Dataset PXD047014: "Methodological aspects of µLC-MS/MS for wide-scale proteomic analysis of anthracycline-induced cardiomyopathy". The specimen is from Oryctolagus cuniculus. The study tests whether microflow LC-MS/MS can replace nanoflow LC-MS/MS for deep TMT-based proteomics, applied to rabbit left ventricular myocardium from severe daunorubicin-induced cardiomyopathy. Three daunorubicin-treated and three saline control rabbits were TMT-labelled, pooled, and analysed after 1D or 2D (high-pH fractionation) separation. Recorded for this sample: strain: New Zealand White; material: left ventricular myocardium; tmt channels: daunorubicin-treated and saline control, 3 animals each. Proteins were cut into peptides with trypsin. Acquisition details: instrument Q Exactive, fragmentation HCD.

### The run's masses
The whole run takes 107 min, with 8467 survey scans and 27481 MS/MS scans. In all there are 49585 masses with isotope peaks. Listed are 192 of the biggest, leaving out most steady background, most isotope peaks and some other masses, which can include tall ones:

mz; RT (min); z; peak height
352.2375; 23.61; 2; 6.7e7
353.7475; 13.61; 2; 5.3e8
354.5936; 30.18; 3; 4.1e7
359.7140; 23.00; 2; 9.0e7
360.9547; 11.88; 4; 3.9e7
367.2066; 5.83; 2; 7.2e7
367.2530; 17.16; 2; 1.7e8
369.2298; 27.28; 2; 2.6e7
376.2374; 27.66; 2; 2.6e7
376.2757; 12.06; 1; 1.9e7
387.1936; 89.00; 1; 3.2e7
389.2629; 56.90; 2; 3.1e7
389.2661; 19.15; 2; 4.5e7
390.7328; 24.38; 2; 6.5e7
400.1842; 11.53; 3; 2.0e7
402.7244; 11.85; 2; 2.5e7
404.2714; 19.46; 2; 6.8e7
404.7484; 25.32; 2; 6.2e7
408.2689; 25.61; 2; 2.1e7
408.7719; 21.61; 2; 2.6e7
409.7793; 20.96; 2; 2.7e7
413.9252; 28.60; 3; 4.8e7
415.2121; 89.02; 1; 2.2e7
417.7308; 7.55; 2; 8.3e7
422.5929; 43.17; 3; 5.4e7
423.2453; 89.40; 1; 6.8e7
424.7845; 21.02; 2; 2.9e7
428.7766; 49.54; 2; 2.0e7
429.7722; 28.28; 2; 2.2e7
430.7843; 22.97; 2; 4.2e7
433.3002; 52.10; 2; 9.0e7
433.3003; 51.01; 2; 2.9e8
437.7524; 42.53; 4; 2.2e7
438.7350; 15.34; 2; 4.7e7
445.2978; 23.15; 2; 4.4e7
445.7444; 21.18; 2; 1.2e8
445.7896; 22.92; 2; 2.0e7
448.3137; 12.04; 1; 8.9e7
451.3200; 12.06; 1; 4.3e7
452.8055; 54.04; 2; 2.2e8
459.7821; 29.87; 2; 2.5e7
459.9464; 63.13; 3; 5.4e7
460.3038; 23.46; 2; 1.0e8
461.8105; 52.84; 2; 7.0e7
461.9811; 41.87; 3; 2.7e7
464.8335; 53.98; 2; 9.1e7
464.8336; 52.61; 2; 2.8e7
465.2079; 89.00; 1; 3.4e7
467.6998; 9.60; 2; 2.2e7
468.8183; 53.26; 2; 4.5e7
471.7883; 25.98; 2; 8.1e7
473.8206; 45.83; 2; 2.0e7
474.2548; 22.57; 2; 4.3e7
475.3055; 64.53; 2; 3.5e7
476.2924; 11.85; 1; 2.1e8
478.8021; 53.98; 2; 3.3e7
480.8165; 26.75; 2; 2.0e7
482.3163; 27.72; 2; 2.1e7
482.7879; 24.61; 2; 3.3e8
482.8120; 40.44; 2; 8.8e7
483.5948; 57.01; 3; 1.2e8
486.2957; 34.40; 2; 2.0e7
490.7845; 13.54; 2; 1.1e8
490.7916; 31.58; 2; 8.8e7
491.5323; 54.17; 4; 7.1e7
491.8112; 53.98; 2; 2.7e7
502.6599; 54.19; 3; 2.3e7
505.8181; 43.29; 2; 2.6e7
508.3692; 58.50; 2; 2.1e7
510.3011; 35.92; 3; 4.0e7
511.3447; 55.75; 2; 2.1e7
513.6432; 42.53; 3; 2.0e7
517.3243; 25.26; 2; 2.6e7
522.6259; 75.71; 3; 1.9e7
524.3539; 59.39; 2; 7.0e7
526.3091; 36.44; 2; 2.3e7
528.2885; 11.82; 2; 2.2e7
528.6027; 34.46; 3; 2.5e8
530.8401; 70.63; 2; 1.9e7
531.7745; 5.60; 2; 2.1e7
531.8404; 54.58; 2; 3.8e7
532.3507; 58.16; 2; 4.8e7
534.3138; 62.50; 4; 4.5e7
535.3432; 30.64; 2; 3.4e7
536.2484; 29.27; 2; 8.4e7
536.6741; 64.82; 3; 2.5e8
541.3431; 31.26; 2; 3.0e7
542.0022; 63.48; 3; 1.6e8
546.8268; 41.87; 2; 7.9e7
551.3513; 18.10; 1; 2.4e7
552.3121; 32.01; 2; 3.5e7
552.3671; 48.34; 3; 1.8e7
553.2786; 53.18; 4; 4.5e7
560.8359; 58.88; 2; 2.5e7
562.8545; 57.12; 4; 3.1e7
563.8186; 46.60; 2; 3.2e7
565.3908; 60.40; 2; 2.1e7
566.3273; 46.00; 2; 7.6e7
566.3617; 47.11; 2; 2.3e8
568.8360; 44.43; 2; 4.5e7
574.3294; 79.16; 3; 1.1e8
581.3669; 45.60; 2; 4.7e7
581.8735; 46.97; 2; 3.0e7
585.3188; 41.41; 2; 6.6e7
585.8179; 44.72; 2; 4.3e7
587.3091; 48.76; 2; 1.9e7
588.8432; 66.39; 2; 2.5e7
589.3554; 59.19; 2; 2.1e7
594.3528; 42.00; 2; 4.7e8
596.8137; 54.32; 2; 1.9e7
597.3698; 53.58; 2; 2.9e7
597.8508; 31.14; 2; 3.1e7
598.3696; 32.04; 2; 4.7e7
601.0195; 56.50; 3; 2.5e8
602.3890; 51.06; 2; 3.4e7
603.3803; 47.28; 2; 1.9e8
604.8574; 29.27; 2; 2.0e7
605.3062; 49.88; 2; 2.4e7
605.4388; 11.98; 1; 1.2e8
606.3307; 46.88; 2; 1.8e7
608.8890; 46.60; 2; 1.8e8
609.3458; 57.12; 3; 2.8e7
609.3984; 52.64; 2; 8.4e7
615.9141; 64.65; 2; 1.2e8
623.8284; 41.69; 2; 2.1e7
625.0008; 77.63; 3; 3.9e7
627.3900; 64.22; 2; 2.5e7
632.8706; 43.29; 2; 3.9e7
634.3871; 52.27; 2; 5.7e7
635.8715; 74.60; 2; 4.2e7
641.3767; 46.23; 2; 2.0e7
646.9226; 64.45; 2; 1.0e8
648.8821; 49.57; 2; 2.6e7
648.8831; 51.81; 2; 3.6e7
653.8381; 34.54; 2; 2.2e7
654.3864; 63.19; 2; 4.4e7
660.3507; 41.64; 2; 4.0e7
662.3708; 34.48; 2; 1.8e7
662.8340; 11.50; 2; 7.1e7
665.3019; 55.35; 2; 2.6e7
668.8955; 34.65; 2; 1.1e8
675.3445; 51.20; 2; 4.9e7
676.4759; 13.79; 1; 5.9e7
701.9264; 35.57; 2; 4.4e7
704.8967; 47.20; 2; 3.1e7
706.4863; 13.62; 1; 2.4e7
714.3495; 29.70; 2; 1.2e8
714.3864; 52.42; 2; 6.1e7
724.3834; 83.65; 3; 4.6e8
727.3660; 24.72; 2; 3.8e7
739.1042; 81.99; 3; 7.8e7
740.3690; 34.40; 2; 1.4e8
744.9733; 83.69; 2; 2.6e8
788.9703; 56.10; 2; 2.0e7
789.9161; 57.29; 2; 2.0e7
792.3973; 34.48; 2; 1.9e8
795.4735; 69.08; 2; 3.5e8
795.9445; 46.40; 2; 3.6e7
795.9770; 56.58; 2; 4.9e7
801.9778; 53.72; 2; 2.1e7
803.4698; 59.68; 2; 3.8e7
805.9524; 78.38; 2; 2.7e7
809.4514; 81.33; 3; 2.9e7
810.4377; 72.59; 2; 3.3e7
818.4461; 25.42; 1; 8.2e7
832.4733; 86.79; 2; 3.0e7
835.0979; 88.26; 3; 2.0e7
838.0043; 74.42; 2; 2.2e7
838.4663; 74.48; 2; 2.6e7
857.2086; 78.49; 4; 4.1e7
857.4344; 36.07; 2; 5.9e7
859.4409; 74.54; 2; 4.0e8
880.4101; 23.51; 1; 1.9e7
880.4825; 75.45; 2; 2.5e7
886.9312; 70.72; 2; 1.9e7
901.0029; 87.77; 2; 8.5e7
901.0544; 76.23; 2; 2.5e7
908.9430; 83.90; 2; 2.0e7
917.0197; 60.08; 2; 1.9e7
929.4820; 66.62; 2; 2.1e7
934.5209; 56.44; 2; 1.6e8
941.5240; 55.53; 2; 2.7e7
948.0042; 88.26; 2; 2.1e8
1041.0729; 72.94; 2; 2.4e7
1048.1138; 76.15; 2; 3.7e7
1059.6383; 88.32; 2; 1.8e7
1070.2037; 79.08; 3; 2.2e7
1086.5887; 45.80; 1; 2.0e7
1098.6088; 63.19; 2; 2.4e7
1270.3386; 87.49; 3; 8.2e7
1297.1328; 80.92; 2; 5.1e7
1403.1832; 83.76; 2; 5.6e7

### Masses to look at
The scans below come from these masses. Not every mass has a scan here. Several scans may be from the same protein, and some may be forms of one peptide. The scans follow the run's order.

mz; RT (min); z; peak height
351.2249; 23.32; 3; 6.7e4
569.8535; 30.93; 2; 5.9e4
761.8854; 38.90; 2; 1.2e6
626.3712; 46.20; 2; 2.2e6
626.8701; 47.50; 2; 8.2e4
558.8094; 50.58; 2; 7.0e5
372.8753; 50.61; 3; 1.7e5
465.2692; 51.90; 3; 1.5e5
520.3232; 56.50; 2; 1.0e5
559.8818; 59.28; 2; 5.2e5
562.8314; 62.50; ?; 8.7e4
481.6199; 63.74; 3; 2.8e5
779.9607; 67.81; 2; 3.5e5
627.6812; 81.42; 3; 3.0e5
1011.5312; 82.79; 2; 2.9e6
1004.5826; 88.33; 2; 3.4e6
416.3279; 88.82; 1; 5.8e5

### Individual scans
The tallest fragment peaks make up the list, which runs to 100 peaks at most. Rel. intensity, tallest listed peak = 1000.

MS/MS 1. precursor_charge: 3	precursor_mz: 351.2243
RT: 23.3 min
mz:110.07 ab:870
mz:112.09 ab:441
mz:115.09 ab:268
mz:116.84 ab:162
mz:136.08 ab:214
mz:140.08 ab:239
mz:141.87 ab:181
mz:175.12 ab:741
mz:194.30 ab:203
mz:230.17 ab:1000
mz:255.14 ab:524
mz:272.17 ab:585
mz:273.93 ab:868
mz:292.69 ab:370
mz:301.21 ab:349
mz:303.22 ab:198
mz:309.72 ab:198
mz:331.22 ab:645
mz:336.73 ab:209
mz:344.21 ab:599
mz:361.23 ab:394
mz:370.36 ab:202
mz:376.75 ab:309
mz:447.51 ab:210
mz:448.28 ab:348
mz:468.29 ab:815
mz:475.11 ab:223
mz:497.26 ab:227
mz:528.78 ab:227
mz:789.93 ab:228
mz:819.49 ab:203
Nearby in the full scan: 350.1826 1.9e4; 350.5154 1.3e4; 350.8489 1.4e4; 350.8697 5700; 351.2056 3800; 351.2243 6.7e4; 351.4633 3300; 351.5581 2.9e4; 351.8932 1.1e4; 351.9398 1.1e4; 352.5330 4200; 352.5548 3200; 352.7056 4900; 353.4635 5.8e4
Candidate sequences:
* [TMT6plex]-TPRPVPR, probability 0.65
Protein: Dystroglycan 1 (DAG1, Q28685), if the peptide is right
Ion assignments:
- 230.17: tag ion
- 468.29: y_4
- 175.12: y_1
- 331.22: b_1
- 272.17: y_2
- 255.14: y_2-NH3
- 112.09: R-NH3 immonium
- 361.23: y_6^2
- 292.69: b_3^2
- 303.22: a_1

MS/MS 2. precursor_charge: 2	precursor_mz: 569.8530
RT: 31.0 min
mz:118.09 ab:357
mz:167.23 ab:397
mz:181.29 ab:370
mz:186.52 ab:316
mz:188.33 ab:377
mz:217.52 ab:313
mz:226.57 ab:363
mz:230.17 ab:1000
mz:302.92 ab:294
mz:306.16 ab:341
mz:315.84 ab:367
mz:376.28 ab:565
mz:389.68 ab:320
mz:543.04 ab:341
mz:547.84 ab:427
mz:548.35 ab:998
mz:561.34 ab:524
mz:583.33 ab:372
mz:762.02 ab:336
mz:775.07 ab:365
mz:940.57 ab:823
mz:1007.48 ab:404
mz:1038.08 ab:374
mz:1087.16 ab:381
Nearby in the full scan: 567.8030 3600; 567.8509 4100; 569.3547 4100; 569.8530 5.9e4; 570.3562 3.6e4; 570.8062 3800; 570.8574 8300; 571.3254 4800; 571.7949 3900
Candidate sequences: no confident match

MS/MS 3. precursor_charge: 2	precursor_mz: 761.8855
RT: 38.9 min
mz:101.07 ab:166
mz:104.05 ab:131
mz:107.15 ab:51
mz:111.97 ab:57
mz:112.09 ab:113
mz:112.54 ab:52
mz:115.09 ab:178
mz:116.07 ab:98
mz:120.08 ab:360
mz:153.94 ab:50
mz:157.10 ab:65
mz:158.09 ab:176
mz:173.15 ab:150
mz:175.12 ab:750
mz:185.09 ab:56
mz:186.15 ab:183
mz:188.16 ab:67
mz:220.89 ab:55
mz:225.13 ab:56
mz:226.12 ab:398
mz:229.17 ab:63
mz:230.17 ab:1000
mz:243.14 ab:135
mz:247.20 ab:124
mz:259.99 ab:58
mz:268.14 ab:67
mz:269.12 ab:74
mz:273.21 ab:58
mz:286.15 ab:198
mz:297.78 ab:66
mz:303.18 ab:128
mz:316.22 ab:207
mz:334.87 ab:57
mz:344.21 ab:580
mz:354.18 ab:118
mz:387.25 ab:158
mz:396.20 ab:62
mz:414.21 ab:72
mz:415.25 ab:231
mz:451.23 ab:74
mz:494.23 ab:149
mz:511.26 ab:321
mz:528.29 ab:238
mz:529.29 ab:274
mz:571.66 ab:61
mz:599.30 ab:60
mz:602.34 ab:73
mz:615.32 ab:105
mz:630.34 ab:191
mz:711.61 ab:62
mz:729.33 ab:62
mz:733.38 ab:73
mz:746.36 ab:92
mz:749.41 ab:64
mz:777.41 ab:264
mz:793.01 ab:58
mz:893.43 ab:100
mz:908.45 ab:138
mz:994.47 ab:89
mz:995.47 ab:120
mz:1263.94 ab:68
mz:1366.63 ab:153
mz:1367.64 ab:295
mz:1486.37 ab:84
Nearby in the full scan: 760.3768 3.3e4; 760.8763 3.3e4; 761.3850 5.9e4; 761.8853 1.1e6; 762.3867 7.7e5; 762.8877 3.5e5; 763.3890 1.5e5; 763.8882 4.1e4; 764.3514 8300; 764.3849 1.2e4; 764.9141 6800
Candidate sequences:
* [TMT6plex]-NANTFMSPQQR, probability 0.99
Protein: Matrix Gla protein (MGP, P47841)
Ion assignments:
- 230.17: tag ion
- 175.12: y_1
- 344.21: b_1
- 226.12: int PQ
- 120.08: F immonium
- 511.26: y_4-NH3
- 529.29: b_3
- 777.41: b_5
- 528.29: y_4
- 415.25: b_2
- 316.22: a_1
- 286.15: y_2-NH3
- 630.34: b_4
- 158.09: y_1-NH3
- 101.07: Q immonium
- 387.25: a_2
- 908.45: b_6
- 104.05: M immonium
- 303.18: y_2
- 995.47: b_7
- 354.18: int PQQ
- 112.09: R-NH3 immonium
- 615.32: y_5
- 893.43: y_7
- 746.36: y_6
- 994.47: y_8
- 602.34: a_4
- 414.21: y_3-NH3
- 157.10: int SP-CO
- 749.41: a_5
- 729.33: y_6-NH3
- 185.09: int SP

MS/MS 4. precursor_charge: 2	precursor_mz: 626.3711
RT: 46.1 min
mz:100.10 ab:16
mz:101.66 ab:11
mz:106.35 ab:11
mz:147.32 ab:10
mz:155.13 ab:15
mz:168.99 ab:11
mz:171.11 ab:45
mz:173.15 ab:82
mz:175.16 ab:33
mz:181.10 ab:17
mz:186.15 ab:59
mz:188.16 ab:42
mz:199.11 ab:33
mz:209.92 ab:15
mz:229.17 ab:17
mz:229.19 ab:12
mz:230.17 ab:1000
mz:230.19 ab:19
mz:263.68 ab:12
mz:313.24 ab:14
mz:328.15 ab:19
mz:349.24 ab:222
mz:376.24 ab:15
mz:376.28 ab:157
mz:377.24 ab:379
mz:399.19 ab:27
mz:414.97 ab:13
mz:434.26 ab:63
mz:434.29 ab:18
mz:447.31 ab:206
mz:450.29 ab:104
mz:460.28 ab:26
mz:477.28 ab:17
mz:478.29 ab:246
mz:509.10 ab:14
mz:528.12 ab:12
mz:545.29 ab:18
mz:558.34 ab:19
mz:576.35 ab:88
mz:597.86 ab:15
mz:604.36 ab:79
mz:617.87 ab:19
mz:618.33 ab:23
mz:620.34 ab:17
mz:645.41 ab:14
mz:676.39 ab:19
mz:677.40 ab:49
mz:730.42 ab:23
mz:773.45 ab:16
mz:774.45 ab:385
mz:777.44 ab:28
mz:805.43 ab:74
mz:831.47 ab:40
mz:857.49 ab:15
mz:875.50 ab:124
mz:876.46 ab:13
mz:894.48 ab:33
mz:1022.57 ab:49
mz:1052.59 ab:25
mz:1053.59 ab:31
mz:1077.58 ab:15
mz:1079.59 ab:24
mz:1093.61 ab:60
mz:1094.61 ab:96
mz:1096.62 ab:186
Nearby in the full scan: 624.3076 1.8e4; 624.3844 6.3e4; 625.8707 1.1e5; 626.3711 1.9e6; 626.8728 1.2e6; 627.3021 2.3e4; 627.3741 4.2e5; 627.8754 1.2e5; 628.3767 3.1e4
Candidate sequences:
* [TMT6plex]-FTPTEAK[TMT6plex], probability 0.99
Protein: Complement component C9 (C9, P48747)
Ion assignments:
- 230.17: tag ion
- 774.45: y_5
- 377.24: b_1
- 478.29: b_2
- 349.24: a_1
- 447.31: y_2
- 376.28: y_1
- 875.50: y_6
- 450.29: a_2
- 576.35: y_3
- 805.43: b_5
- 677.40: y_4
- 171.11: int TP-CO
- 199.11: int TP
- 777.44: a_5
- 399.19: int PTEA
- 460.28: b_2-H2O
- 676.39: b_4
- 328.15: int PTE
- 558.34: y_3-H2O
- 181.10: int TP-H2O
- 857.49: y_6-H2O
- 876.46: b_6

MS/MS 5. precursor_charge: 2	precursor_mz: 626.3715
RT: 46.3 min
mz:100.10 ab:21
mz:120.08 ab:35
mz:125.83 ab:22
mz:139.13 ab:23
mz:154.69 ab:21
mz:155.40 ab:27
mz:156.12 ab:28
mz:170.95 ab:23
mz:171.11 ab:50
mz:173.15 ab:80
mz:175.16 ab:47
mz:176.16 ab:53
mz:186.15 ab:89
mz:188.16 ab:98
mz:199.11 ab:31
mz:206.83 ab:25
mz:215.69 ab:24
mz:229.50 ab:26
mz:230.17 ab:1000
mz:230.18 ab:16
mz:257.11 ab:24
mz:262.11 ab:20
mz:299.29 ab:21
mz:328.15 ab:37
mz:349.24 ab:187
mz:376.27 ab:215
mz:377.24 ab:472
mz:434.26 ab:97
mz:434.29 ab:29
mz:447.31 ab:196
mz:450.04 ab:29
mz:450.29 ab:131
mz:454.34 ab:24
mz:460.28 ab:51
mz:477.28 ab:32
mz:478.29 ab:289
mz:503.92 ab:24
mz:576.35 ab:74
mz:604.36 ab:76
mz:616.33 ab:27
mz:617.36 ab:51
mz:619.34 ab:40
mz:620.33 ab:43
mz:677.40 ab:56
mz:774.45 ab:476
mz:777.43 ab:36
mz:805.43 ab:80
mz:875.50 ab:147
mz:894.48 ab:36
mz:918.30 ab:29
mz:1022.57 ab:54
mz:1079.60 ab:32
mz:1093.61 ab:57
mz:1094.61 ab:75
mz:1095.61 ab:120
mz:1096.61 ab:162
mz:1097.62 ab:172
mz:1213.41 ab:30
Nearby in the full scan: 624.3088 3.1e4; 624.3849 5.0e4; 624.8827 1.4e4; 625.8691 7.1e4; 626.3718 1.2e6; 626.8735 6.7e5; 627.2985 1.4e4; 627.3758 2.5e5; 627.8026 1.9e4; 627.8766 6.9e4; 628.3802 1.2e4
The same precursor as scan 4 and at about the same time. Shared peaks include scan 4's b_2, b_5, y_1, y_2, y_3, y_4, y_5 and y_6.
Candidate sequences:
* [TMT6plex]-FTPTEAK[TMT6plex], probability 0.99
Protein: Complement component C9 (C9, P48747)
Ion assignments:
- 230.17: tag ion
- 774.45: y_5
- 377.24: b_1
- 478.29: b_2
- 376.27: y_1
- 447.31: y_2
- 349.24: a_1
- 875.50: y_6
- 450.29: a_2
- 805.43: b_5
- 576.35: y_3
- 677.40: y_4
- 460.28: b_2-H2O
- 617.36: prec-H2O^2
- 171.11: int TP-CO
- 328.15: int PTE
- 777.43: a_5
- 120.08: F immonium
- 199.11: int TP

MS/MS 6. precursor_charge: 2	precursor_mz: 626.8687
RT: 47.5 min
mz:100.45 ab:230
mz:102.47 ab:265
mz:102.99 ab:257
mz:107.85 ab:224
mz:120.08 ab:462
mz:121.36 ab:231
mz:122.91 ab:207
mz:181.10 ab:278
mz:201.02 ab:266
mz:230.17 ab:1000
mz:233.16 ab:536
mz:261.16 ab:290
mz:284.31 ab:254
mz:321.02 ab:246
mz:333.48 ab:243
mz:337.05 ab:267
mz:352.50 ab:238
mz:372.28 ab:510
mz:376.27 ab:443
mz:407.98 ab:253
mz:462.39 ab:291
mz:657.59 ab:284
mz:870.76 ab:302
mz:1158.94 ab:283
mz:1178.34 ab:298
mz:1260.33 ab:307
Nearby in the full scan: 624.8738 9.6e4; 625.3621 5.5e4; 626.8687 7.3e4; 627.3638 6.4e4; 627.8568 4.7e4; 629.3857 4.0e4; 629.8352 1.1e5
Candidate sequences: none found

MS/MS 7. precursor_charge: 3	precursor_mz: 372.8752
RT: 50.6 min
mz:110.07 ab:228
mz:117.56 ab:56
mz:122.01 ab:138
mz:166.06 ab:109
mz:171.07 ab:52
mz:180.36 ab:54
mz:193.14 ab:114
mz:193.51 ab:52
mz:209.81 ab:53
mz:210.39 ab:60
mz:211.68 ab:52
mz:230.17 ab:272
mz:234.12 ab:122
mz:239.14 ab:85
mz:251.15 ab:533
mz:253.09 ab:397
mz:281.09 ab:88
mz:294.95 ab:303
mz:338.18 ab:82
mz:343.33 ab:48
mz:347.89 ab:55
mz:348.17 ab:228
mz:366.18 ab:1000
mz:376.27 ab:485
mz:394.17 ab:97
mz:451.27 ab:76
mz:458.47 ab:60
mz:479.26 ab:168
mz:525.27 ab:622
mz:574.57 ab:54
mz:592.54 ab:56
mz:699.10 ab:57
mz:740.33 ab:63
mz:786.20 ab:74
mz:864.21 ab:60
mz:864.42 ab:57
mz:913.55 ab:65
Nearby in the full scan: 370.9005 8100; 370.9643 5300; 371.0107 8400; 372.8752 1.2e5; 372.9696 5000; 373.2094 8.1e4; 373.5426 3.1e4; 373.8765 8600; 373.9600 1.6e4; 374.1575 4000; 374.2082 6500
Candidate sequences:
* IHDILC[Methylthio]K[TMT6plex], probability 0.99
Protein: Leucine-rich PPR motif-containing protein, mitochondrial (LRPPRC, G1T8M9)
Ion assignments:
- 366.18: b_3
- 525.27: y_2
- 251.15: b_2
- 376.27: y_1
- 253.09: int HD
- 230.17: tag ion
- 110.07: H immonium
- 348.17: b_3-H2O
- 479.26: b_4
- 338.18: a_3
- 451.27: a_4

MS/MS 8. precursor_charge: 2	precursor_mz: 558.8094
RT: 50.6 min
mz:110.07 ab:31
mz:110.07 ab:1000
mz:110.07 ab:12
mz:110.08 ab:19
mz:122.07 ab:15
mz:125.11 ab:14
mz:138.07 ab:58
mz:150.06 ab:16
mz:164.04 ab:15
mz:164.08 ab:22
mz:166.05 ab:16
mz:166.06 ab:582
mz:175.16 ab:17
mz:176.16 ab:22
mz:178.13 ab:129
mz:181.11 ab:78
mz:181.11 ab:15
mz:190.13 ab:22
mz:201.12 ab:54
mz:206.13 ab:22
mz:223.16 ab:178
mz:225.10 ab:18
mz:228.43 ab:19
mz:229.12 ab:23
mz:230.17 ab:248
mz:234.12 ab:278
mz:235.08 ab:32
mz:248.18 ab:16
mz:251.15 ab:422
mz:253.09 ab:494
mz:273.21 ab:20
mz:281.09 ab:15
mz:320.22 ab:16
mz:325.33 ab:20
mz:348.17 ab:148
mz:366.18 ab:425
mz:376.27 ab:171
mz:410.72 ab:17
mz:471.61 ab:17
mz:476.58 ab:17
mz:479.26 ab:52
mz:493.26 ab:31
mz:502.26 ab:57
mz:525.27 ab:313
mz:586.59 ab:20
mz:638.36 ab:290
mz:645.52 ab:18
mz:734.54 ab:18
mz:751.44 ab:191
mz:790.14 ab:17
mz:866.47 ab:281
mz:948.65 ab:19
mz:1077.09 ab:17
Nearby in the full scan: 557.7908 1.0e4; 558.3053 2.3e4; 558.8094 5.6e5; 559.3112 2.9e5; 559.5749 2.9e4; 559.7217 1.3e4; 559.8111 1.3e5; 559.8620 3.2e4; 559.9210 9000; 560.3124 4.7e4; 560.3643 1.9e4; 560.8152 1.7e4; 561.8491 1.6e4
Same neutral mass as scan 7, in a different charge state and at about the same time. Recurring here: that scan's b_2, b_3, b_4, y_1 and y_2.
Candidate sequences:
* IHDILC[Methylthio]K[TMT6plex], probability 0.99
Protein: Leucine-rich PPR motif-containing protein, mitochondrial (LRPPRC, G1T8M9)
Ion assignments:
- 110.07: H immonium
- 253.09: int HD
- 366.18: b_3
- 251.15: b_2
- 525.27: y_2
- 638.36: y_3
- 866.47: y_5
- 230.17: tag ion
- 751.44: y_4
- 223.16: a_2
- 376.27: y_1
- 348.17: b_3-H2O
- 502.26: y_6^2
- 201.12: int DI-CO
- 479.26: b_4
- 493.26: y_6-H2O^2
- 229.12: int DI
- 225.10: int HD-CO

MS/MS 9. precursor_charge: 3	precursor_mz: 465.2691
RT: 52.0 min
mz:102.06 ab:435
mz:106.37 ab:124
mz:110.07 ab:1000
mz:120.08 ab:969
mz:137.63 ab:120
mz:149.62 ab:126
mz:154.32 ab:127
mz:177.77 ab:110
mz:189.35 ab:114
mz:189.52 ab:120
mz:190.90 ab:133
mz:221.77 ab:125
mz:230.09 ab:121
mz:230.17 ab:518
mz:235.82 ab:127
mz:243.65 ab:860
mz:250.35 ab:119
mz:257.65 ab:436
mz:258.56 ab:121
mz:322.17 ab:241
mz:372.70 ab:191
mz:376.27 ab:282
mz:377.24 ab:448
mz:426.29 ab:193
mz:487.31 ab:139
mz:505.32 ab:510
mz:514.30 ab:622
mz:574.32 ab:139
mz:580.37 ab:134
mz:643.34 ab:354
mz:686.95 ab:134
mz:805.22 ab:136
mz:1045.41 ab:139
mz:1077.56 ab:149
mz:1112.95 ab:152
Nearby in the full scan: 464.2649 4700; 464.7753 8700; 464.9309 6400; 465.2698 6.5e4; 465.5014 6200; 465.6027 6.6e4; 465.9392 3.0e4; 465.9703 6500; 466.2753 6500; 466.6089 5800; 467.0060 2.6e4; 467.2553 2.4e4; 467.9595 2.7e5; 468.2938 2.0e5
Candidate sequences:
* [TMT6plex]-FHEFVEK[TMT6plex], probability 0.65
Protein: Hypoxia inducible factor 1 subunit alpha inhibitor (HIF1AN, A0A5F9CRN1), if the peptide is right
Ion assignments:
- 110.07: H immonium
- 120.08: F immonium
- 514.30: b_2
- 230.17: tag ion
- 505.32: y_2
- 377.24: b_1
- 257.65: b_2^2
- 102.06: E immonium
- 643.34: b_3
- 376.27: y_1
- 322.17: b_3^2
- 487.31: y_2-H2O

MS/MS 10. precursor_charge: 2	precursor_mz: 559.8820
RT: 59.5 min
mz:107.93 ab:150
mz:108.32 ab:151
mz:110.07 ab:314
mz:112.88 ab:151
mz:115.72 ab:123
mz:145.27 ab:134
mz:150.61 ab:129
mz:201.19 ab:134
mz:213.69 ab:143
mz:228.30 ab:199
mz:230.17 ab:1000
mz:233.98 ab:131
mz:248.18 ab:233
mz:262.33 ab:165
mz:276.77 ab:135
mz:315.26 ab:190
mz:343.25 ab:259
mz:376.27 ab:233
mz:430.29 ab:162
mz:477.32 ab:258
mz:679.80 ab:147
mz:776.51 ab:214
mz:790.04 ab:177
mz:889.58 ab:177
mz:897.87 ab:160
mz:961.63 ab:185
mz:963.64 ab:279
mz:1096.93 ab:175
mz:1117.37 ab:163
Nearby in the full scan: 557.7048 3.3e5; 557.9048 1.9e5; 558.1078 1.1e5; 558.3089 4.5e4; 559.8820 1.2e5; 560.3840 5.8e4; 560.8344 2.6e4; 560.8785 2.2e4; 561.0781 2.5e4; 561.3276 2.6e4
Candidate sequences: not identified

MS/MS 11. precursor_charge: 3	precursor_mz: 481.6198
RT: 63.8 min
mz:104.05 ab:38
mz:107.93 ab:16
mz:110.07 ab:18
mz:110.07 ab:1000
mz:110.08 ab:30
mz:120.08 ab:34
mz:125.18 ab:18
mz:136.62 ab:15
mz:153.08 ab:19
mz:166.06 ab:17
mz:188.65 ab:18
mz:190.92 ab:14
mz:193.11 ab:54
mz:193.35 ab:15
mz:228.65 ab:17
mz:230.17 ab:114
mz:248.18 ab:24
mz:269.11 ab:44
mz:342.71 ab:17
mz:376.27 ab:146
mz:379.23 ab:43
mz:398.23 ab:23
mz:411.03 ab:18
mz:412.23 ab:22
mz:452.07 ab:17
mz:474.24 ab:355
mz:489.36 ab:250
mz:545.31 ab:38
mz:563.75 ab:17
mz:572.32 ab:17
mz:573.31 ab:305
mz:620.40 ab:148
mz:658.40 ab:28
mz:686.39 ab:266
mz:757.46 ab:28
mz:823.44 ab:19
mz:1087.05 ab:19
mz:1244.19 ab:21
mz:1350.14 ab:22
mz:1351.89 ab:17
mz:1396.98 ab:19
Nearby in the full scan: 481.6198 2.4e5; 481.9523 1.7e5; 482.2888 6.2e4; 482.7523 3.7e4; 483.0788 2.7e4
Candidate sequences:
* [TMT6plex]-EDVIHMLK[TMT6plex], probability 0.99
Protein: Filamin A interacting protein 1 (FILIP1, A0A5F9D861)
Ion assignments:
- 110.07: H immonium
- 474.24: b_2
- 573.31: b_3
- 686.39: b_4
- 489.36: y_2
- 620.40: y_3
- 376.27: y_1
- 230.17: tag ion
- 269.11: int HM
- 379.23: y_4^2
- 104.05: M immonium
- 545.31: a_3
- 658.40: a_4
- 757.46: y_4
- 412.23: b_5^2

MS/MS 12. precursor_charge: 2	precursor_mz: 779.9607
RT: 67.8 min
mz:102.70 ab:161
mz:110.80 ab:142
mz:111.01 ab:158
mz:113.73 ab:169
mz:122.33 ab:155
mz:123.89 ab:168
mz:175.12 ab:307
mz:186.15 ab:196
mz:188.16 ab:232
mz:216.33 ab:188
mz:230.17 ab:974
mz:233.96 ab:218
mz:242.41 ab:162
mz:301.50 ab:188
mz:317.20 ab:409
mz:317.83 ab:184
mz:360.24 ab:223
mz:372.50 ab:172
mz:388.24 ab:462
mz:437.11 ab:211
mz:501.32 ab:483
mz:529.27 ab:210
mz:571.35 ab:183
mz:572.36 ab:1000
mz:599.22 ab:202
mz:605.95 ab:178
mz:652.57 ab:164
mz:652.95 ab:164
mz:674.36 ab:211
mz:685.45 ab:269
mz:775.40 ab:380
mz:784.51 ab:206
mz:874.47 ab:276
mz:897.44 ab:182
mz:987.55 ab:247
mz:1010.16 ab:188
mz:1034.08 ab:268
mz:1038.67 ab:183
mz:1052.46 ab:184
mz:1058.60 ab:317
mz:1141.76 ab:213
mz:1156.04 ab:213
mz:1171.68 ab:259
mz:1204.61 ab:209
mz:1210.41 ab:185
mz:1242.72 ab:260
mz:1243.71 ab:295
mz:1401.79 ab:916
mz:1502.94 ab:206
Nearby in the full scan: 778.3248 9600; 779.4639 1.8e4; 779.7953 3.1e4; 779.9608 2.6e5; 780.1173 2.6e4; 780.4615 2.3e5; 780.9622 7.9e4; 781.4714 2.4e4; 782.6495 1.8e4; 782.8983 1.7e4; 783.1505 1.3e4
Candidate sequences:
* [TMT6plex]-SALALVTGAGSGIGR, probability 0.99
Protein: (3R)-3-hydroxyacyl-CoA dehydrogenase (HSD17B8, G1TLN2)
Ion assignments:
- 572.36: b_4
- 230.17: tag ion
- 501.32: b_3
- 388.24: b_2
- 317.20: b_1
- 775.40: y_9
- 1058.60: y_12
- 175.12: y_1
- 1243.71: y_14+i
- 874.47: y_10
- 685.45: b_5
- 1242.72: y_14
- 1171.68: y_13
- 987.55: y_11
- 360.24: a_2
- 674.36: y_8
- 529.27: y_6-NH3
- 784.51: b_6

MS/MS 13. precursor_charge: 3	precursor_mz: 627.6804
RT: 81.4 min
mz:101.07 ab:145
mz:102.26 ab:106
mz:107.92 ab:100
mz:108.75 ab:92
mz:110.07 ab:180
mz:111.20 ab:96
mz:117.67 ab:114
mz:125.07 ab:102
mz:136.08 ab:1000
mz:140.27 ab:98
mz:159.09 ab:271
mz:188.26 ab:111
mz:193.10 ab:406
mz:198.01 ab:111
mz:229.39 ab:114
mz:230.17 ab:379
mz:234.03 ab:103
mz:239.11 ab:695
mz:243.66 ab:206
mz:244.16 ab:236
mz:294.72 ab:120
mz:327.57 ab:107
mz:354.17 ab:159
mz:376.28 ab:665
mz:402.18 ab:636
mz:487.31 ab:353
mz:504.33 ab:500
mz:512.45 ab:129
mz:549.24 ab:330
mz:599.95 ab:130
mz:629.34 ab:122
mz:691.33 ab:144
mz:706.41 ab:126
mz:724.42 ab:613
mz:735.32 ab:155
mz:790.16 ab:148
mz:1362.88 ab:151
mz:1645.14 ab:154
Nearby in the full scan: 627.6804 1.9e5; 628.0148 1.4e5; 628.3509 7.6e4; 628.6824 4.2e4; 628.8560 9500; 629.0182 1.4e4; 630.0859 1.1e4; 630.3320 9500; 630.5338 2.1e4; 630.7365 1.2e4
Candidate sequences:
* THYFWPLLVGYQK[TMT6plex], probability 0.99
Protein: Leucine-rich PPR motif-containing protein, mitochondrial (LRPPRC, G1T8M9)
Ion assignments:
- 136.08: Y immonium
- 239.11: b_2
- 376.28: y_1
- 402.18: b_3
- 724.42: y_4
- 504.33: y_2
- 230.17: tag ion
- 487.31: y_2-NH3
- 549.24: b_4
- 159.09: W immonium
- 244.16: y_2-NH3^2
- 110.07: H immonium
- 735.32: b_5
- 101.07: Q immonium
- 706.41: y_4-H2O

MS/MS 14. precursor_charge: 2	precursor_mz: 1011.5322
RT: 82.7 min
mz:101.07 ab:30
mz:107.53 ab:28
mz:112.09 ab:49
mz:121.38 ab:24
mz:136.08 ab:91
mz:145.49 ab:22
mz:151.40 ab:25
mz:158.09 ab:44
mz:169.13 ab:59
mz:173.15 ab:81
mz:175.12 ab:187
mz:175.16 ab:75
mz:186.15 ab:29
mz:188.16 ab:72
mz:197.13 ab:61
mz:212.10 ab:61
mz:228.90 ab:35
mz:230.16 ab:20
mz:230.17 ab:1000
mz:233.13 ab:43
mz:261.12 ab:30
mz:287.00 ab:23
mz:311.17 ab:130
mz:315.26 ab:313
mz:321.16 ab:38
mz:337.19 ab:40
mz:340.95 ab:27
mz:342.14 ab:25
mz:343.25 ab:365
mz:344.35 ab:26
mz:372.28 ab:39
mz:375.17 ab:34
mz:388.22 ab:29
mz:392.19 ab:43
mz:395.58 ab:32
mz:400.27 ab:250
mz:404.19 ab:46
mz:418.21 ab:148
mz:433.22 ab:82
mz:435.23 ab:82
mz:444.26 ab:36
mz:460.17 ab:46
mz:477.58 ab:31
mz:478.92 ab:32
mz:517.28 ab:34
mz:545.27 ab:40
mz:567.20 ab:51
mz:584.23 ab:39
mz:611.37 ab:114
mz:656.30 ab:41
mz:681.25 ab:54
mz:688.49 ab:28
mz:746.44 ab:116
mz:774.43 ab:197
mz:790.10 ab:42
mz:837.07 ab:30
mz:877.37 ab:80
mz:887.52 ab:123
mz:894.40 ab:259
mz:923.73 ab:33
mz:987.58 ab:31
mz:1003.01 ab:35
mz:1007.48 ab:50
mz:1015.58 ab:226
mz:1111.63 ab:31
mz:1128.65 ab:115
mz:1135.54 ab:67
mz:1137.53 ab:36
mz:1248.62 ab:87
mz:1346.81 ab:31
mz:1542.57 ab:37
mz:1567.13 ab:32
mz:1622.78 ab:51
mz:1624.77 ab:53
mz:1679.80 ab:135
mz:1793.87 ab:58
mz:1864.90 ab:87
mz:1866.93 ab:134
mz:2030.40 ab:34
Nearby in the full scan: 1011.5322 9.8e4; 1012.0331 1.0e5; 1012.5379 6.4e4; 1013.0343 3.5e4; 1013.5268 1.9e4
Candidate sequences:
* [TMT6plex]-LGPNYLQIPVNC[Methylthio]PYR, probability 0.99
Protein: Catalase (CAT, A0A5F9C2R4)
Ion assignments:
- 230.17: tag ion
- 343.25: b_1
- 315.26: a_1
- 894.40: y_7
- 400.27: b_2
- 1015.58: b_7
- 774.43: b_5
- 175.12: y_1
- 418.21: y_3-NH3
- 1679.80: y_14
- 311.17: int PVN
- 887.52: b_6
- 746.44: a_5
- 1128.65: b_8
- 611.37: b_4
- 136.08: Y immonium
- 1248.62: y_10
- 435.23: y_3
- 877.37: y_7-NH3
- 1135.54: y_9
- 197.13: int PV
- 212.10: int PN
- 169.13: int PV-CO
- 681.25: y_5-NH3
- 567.20: y_4-NH3
- 1622.78: y_13
- 1007.48: y_8
- 112.09: R-NH3 immonium
- 460.17: int PVNC[Methylthio]
- 158.09: y_1-NH3
- 233.13: int PY-CO
- 584.23: y_4
- 372.28: a_2
- 321.16: y_2-NH3
- 1003.01: prec-NH3^2
- 375.17: int PNY
- 987.58: a_7
- 1111.63: b_8-NH3
- 261.12: int PY
- 101.07: Q immonium

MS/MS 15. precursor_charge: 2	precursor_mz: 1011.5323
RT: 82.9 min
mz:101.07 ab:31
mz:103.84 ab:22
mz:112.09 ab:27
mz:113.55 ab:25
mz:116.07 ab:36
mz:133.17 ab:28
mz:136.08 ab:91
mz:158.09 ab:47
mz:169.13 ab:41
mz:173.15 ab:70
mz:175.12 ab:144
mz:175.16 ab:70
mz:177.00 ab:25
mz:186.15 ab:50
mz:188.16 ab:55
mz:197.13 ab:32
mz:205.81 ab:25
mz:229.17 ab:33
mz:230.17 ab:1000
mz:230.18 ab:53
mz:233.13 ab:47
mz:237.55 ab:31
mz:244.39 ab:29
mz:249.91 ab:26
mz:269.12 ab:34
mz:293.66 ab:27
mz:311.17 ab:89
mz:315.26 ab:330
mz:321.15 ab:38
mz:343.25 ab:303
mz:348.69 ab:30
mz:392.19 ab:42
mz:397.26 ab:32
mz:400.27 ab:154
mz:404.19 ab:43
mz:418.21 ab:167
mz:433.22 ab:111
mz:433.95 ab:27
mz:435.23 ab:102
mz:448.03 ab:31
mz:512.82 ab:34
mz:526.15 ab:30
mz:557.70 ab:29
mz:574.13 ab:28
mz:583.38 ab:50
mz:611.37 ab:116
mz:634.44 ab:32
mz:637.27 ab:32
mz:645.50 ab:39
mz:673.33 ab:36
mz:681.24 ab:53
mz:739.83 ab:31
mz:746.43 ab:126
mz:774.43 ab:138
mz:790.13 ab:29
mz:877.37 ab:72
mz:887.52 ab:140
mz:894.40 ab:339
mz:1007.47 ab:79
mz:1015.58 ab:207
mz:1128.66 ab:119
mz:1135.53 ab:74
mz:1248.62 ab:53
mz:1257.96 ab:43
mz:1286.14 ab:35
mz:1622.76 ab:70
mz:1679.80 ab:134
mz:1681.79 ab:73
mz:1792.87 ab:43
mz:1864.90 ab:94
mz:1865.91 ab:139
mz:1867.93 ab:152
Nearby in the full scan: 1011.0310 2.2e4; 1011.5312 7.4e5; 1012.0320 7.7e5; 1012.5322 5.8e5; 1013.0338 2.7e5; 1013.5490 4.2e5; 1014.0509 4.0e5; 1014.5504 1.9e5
Same precursor as scan 14 and at about the same time. Shared peaks include scan 14's y_1, y_3, y_7, y_8, y_9, y_10, y_13 and y_14.
Candidate sequences:
* [TMT6plex]-LGPNYLQIPVNC[Methylthio]PYR, probability 0.99
Protein: Catalase (CAT, A0A5F9C2R4)
Ion assignments:
- 230.17: tag ion
- 894.40: y_7
- 315.26: a_1
- 343.25: b_1
- 1015.58: b_7
- 418.21: y_3-NH3
- 400.27: b_2
- 175.12: y_1
- 887.52: b_6
- 774.43: b_5
- 1679.80: y_14
- 746.43: a_5
- 1128.66: b_8
- 611.37: b_4
- 435.23: y_3
- 136.08: Y immonium
- 311.17: int PVN
- 1007.47: y_8
- 1135.53: y_9
- 877.37: y_7-NH3
- 1622.76: y_13
- 1248.62: y_10
- 681.24: y_5-NH3
- 583.38: a_4
- 158.09: y_1-NH3
- 169.13: int PV-CO
- 321.15: y_2-NH3
- 269.12: int GPN
- 197.13: int PV
- 101.07: Q immonium
- 112.09: R-NH3 immonium

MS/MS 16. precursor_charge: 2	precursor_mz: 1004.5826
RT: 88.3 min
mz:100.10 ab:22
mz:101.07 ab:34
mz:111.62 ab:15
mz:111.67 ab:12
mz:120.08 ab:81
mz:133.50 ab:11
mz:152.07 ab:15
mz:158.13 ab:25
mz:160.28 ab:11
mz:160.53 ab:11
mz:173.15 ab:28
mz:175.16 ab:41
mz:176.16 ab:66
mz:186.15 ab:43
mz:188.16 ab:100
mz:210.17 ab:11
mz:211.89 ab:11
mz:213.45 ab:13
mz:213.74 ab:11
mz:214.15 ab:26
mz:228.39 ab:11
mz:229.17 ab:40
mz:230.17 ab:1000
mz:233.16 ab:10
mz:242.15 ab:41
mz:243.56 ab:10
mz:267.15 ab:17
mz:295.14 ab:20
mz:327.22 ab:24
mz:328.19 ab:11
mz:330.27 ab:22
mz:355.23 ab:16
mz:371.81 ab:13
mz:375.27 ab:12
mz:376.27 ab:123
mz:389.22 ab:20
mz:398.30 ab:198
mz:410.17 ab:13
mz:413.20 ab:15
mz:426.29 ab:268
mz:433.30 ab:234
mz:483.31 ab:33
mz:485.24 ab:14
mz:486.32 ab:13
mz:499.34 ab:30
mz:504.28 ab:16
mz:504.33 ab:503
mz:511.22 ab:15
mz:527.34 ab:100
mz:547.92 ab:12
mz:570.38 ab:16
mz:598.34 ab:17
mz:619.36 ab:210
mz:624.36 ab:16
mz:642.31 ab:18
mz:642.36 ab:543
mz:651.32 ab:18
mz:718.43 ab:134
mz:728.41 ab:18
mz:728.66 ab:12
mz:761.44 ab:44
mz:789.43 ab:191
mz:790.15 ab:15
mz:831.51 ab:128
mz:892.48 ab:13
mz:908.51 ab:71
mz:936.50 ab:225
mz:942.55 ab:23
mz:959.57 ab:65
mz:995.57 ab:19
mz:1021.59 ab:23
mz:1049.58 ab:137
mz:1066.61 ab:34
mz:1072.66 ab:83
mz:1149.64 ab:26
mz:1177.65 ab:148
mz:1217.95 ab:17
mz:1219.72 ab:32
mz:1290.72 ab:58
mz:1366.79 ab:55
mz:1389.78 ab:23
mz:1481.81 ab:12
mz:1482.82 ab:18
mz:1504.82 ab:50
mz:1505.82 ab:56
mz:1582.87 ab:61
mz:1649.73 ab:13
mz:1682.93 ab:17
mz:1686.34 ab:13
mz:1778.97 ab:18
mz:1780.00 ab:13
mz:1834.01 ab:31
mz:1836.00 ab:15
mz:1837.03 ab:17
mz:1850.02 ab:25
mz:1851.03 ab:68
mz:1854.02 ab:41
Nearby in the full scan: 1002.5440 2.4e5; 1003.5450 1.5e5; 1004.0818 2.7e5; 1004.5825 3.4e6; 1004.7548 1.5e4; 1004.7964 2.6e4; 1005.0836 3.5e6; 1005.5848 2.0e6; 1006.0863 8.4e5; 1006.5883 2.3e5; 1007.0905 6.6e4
Candidate sequences:
* [TMT6plex]-PVTDFFLQLVDAGK[TMT6plex], probability 0.99
Protein: Leucine-rich PPR motif-containing protein, mitochondrial (LRPPRC, G1T8M9)
Ion assignments:
- 230.17: tag ion
- 642.36: b_4
- 504.33: y_3
- 426.29: b_2
- 433.30: y_2
- 936.50: b_6
- 619.36: y_4
- 398.30: a_2
- 789.43: b_5
- 1177.65: b_8
- 1049.58: b_7
- 718.43: y_5
- 831.51: y_6
- 376.27: y_1
- 527.34: b_3
- 1072.66: y_8
- 120.08: F immonium
- 908.51: a_6
- 959.57: y_7
- 1582.87: y_12
- 1290.72: b_9
- 1505.82: b_11+i
- 1366.79: y_10
- 1504.82: b_11
- 761.44: a_5
- 242.15: int LQ
- 101.07: Q immonium
- 1219.72: y_9
- 499.34: a_3
- 214.15: int LQ-CO
- 1149.64: a_8
- 327.22: b_1
- 942.55: y_7-NH3
- 1021.59: a_7
- 389.22: int FLQ
- 295.14: int FF
- 995.57: prec-H2O^2
- 267.15: int FF-CO
- 624.36: b_4-H2O
- 355.23: int LQL
- 511.22: int TDFF
- 410.17: int DFF
- 486.32: y_3-H2O
- 1481.81: y_11
- 328.19: int LVD

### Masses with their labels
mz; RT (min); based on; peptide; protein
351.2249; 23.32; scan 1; [TMT6plex]-TPRPVPR (uncertain); DAG1, if the peptide is right
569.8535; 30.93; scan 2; unknown; -
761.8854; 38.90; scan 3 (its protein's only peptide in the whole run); [TMT6plex]-NANTFMSPQQR; MGP (rests on one peptide)
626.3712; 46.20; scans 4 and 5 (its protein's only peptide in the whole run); [TMT6plex]-FTPTEAK[TMT6plex]; C9 (rests on one peptide)
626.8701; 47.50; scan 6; unknown; -
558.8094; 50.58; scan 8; IHDILC[Methylthio]K[TMT6plex]; LRPPRC
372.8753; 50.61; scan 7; IHDILC[Methylthio]K[TMT6plex]; LRPPRC
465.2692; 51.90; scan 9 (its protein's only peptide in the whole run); [TMT6plex]-FHEFVEK[TMT6plex] (uncertain); HIF1AN, if the peptide is right (rests on one peptide)
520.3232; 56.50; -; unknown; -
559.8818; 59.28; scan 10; unknown; -
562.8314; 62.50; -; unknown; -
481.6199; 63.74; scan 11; [TMT6plex]-EDVIHMLK[TMT6plex]; FILIP1
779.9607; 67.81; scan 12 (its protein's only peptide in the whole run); [TMT6plex]-SALALVTGAGSGIGR; HSD17B8 (rests on one peptide)
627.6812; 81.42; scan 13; THYFWPLLVGYQK[TMT6plex]; LRPPRC
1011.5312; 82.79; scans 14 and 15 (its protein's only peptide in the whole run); [TMT6plex]-LGPNYLQIPVNC[Methylthio]PYR; CAT (rests on one peptide)
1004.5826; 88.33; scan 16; [TMT6plex]-PVTDFFLQLVDAGK[TMT6plex]; LRPPRC
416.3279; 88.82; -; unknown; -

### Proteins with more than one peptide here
- Scans 7, 8, 13 and 16: 3 peptides of Leucine-rich PPR motif-containing protein, mitochondrial (LRPPRC, G1T8M9). These scans cover residues 503-515, 922-928 and 1316-1329 of its 1457 residues.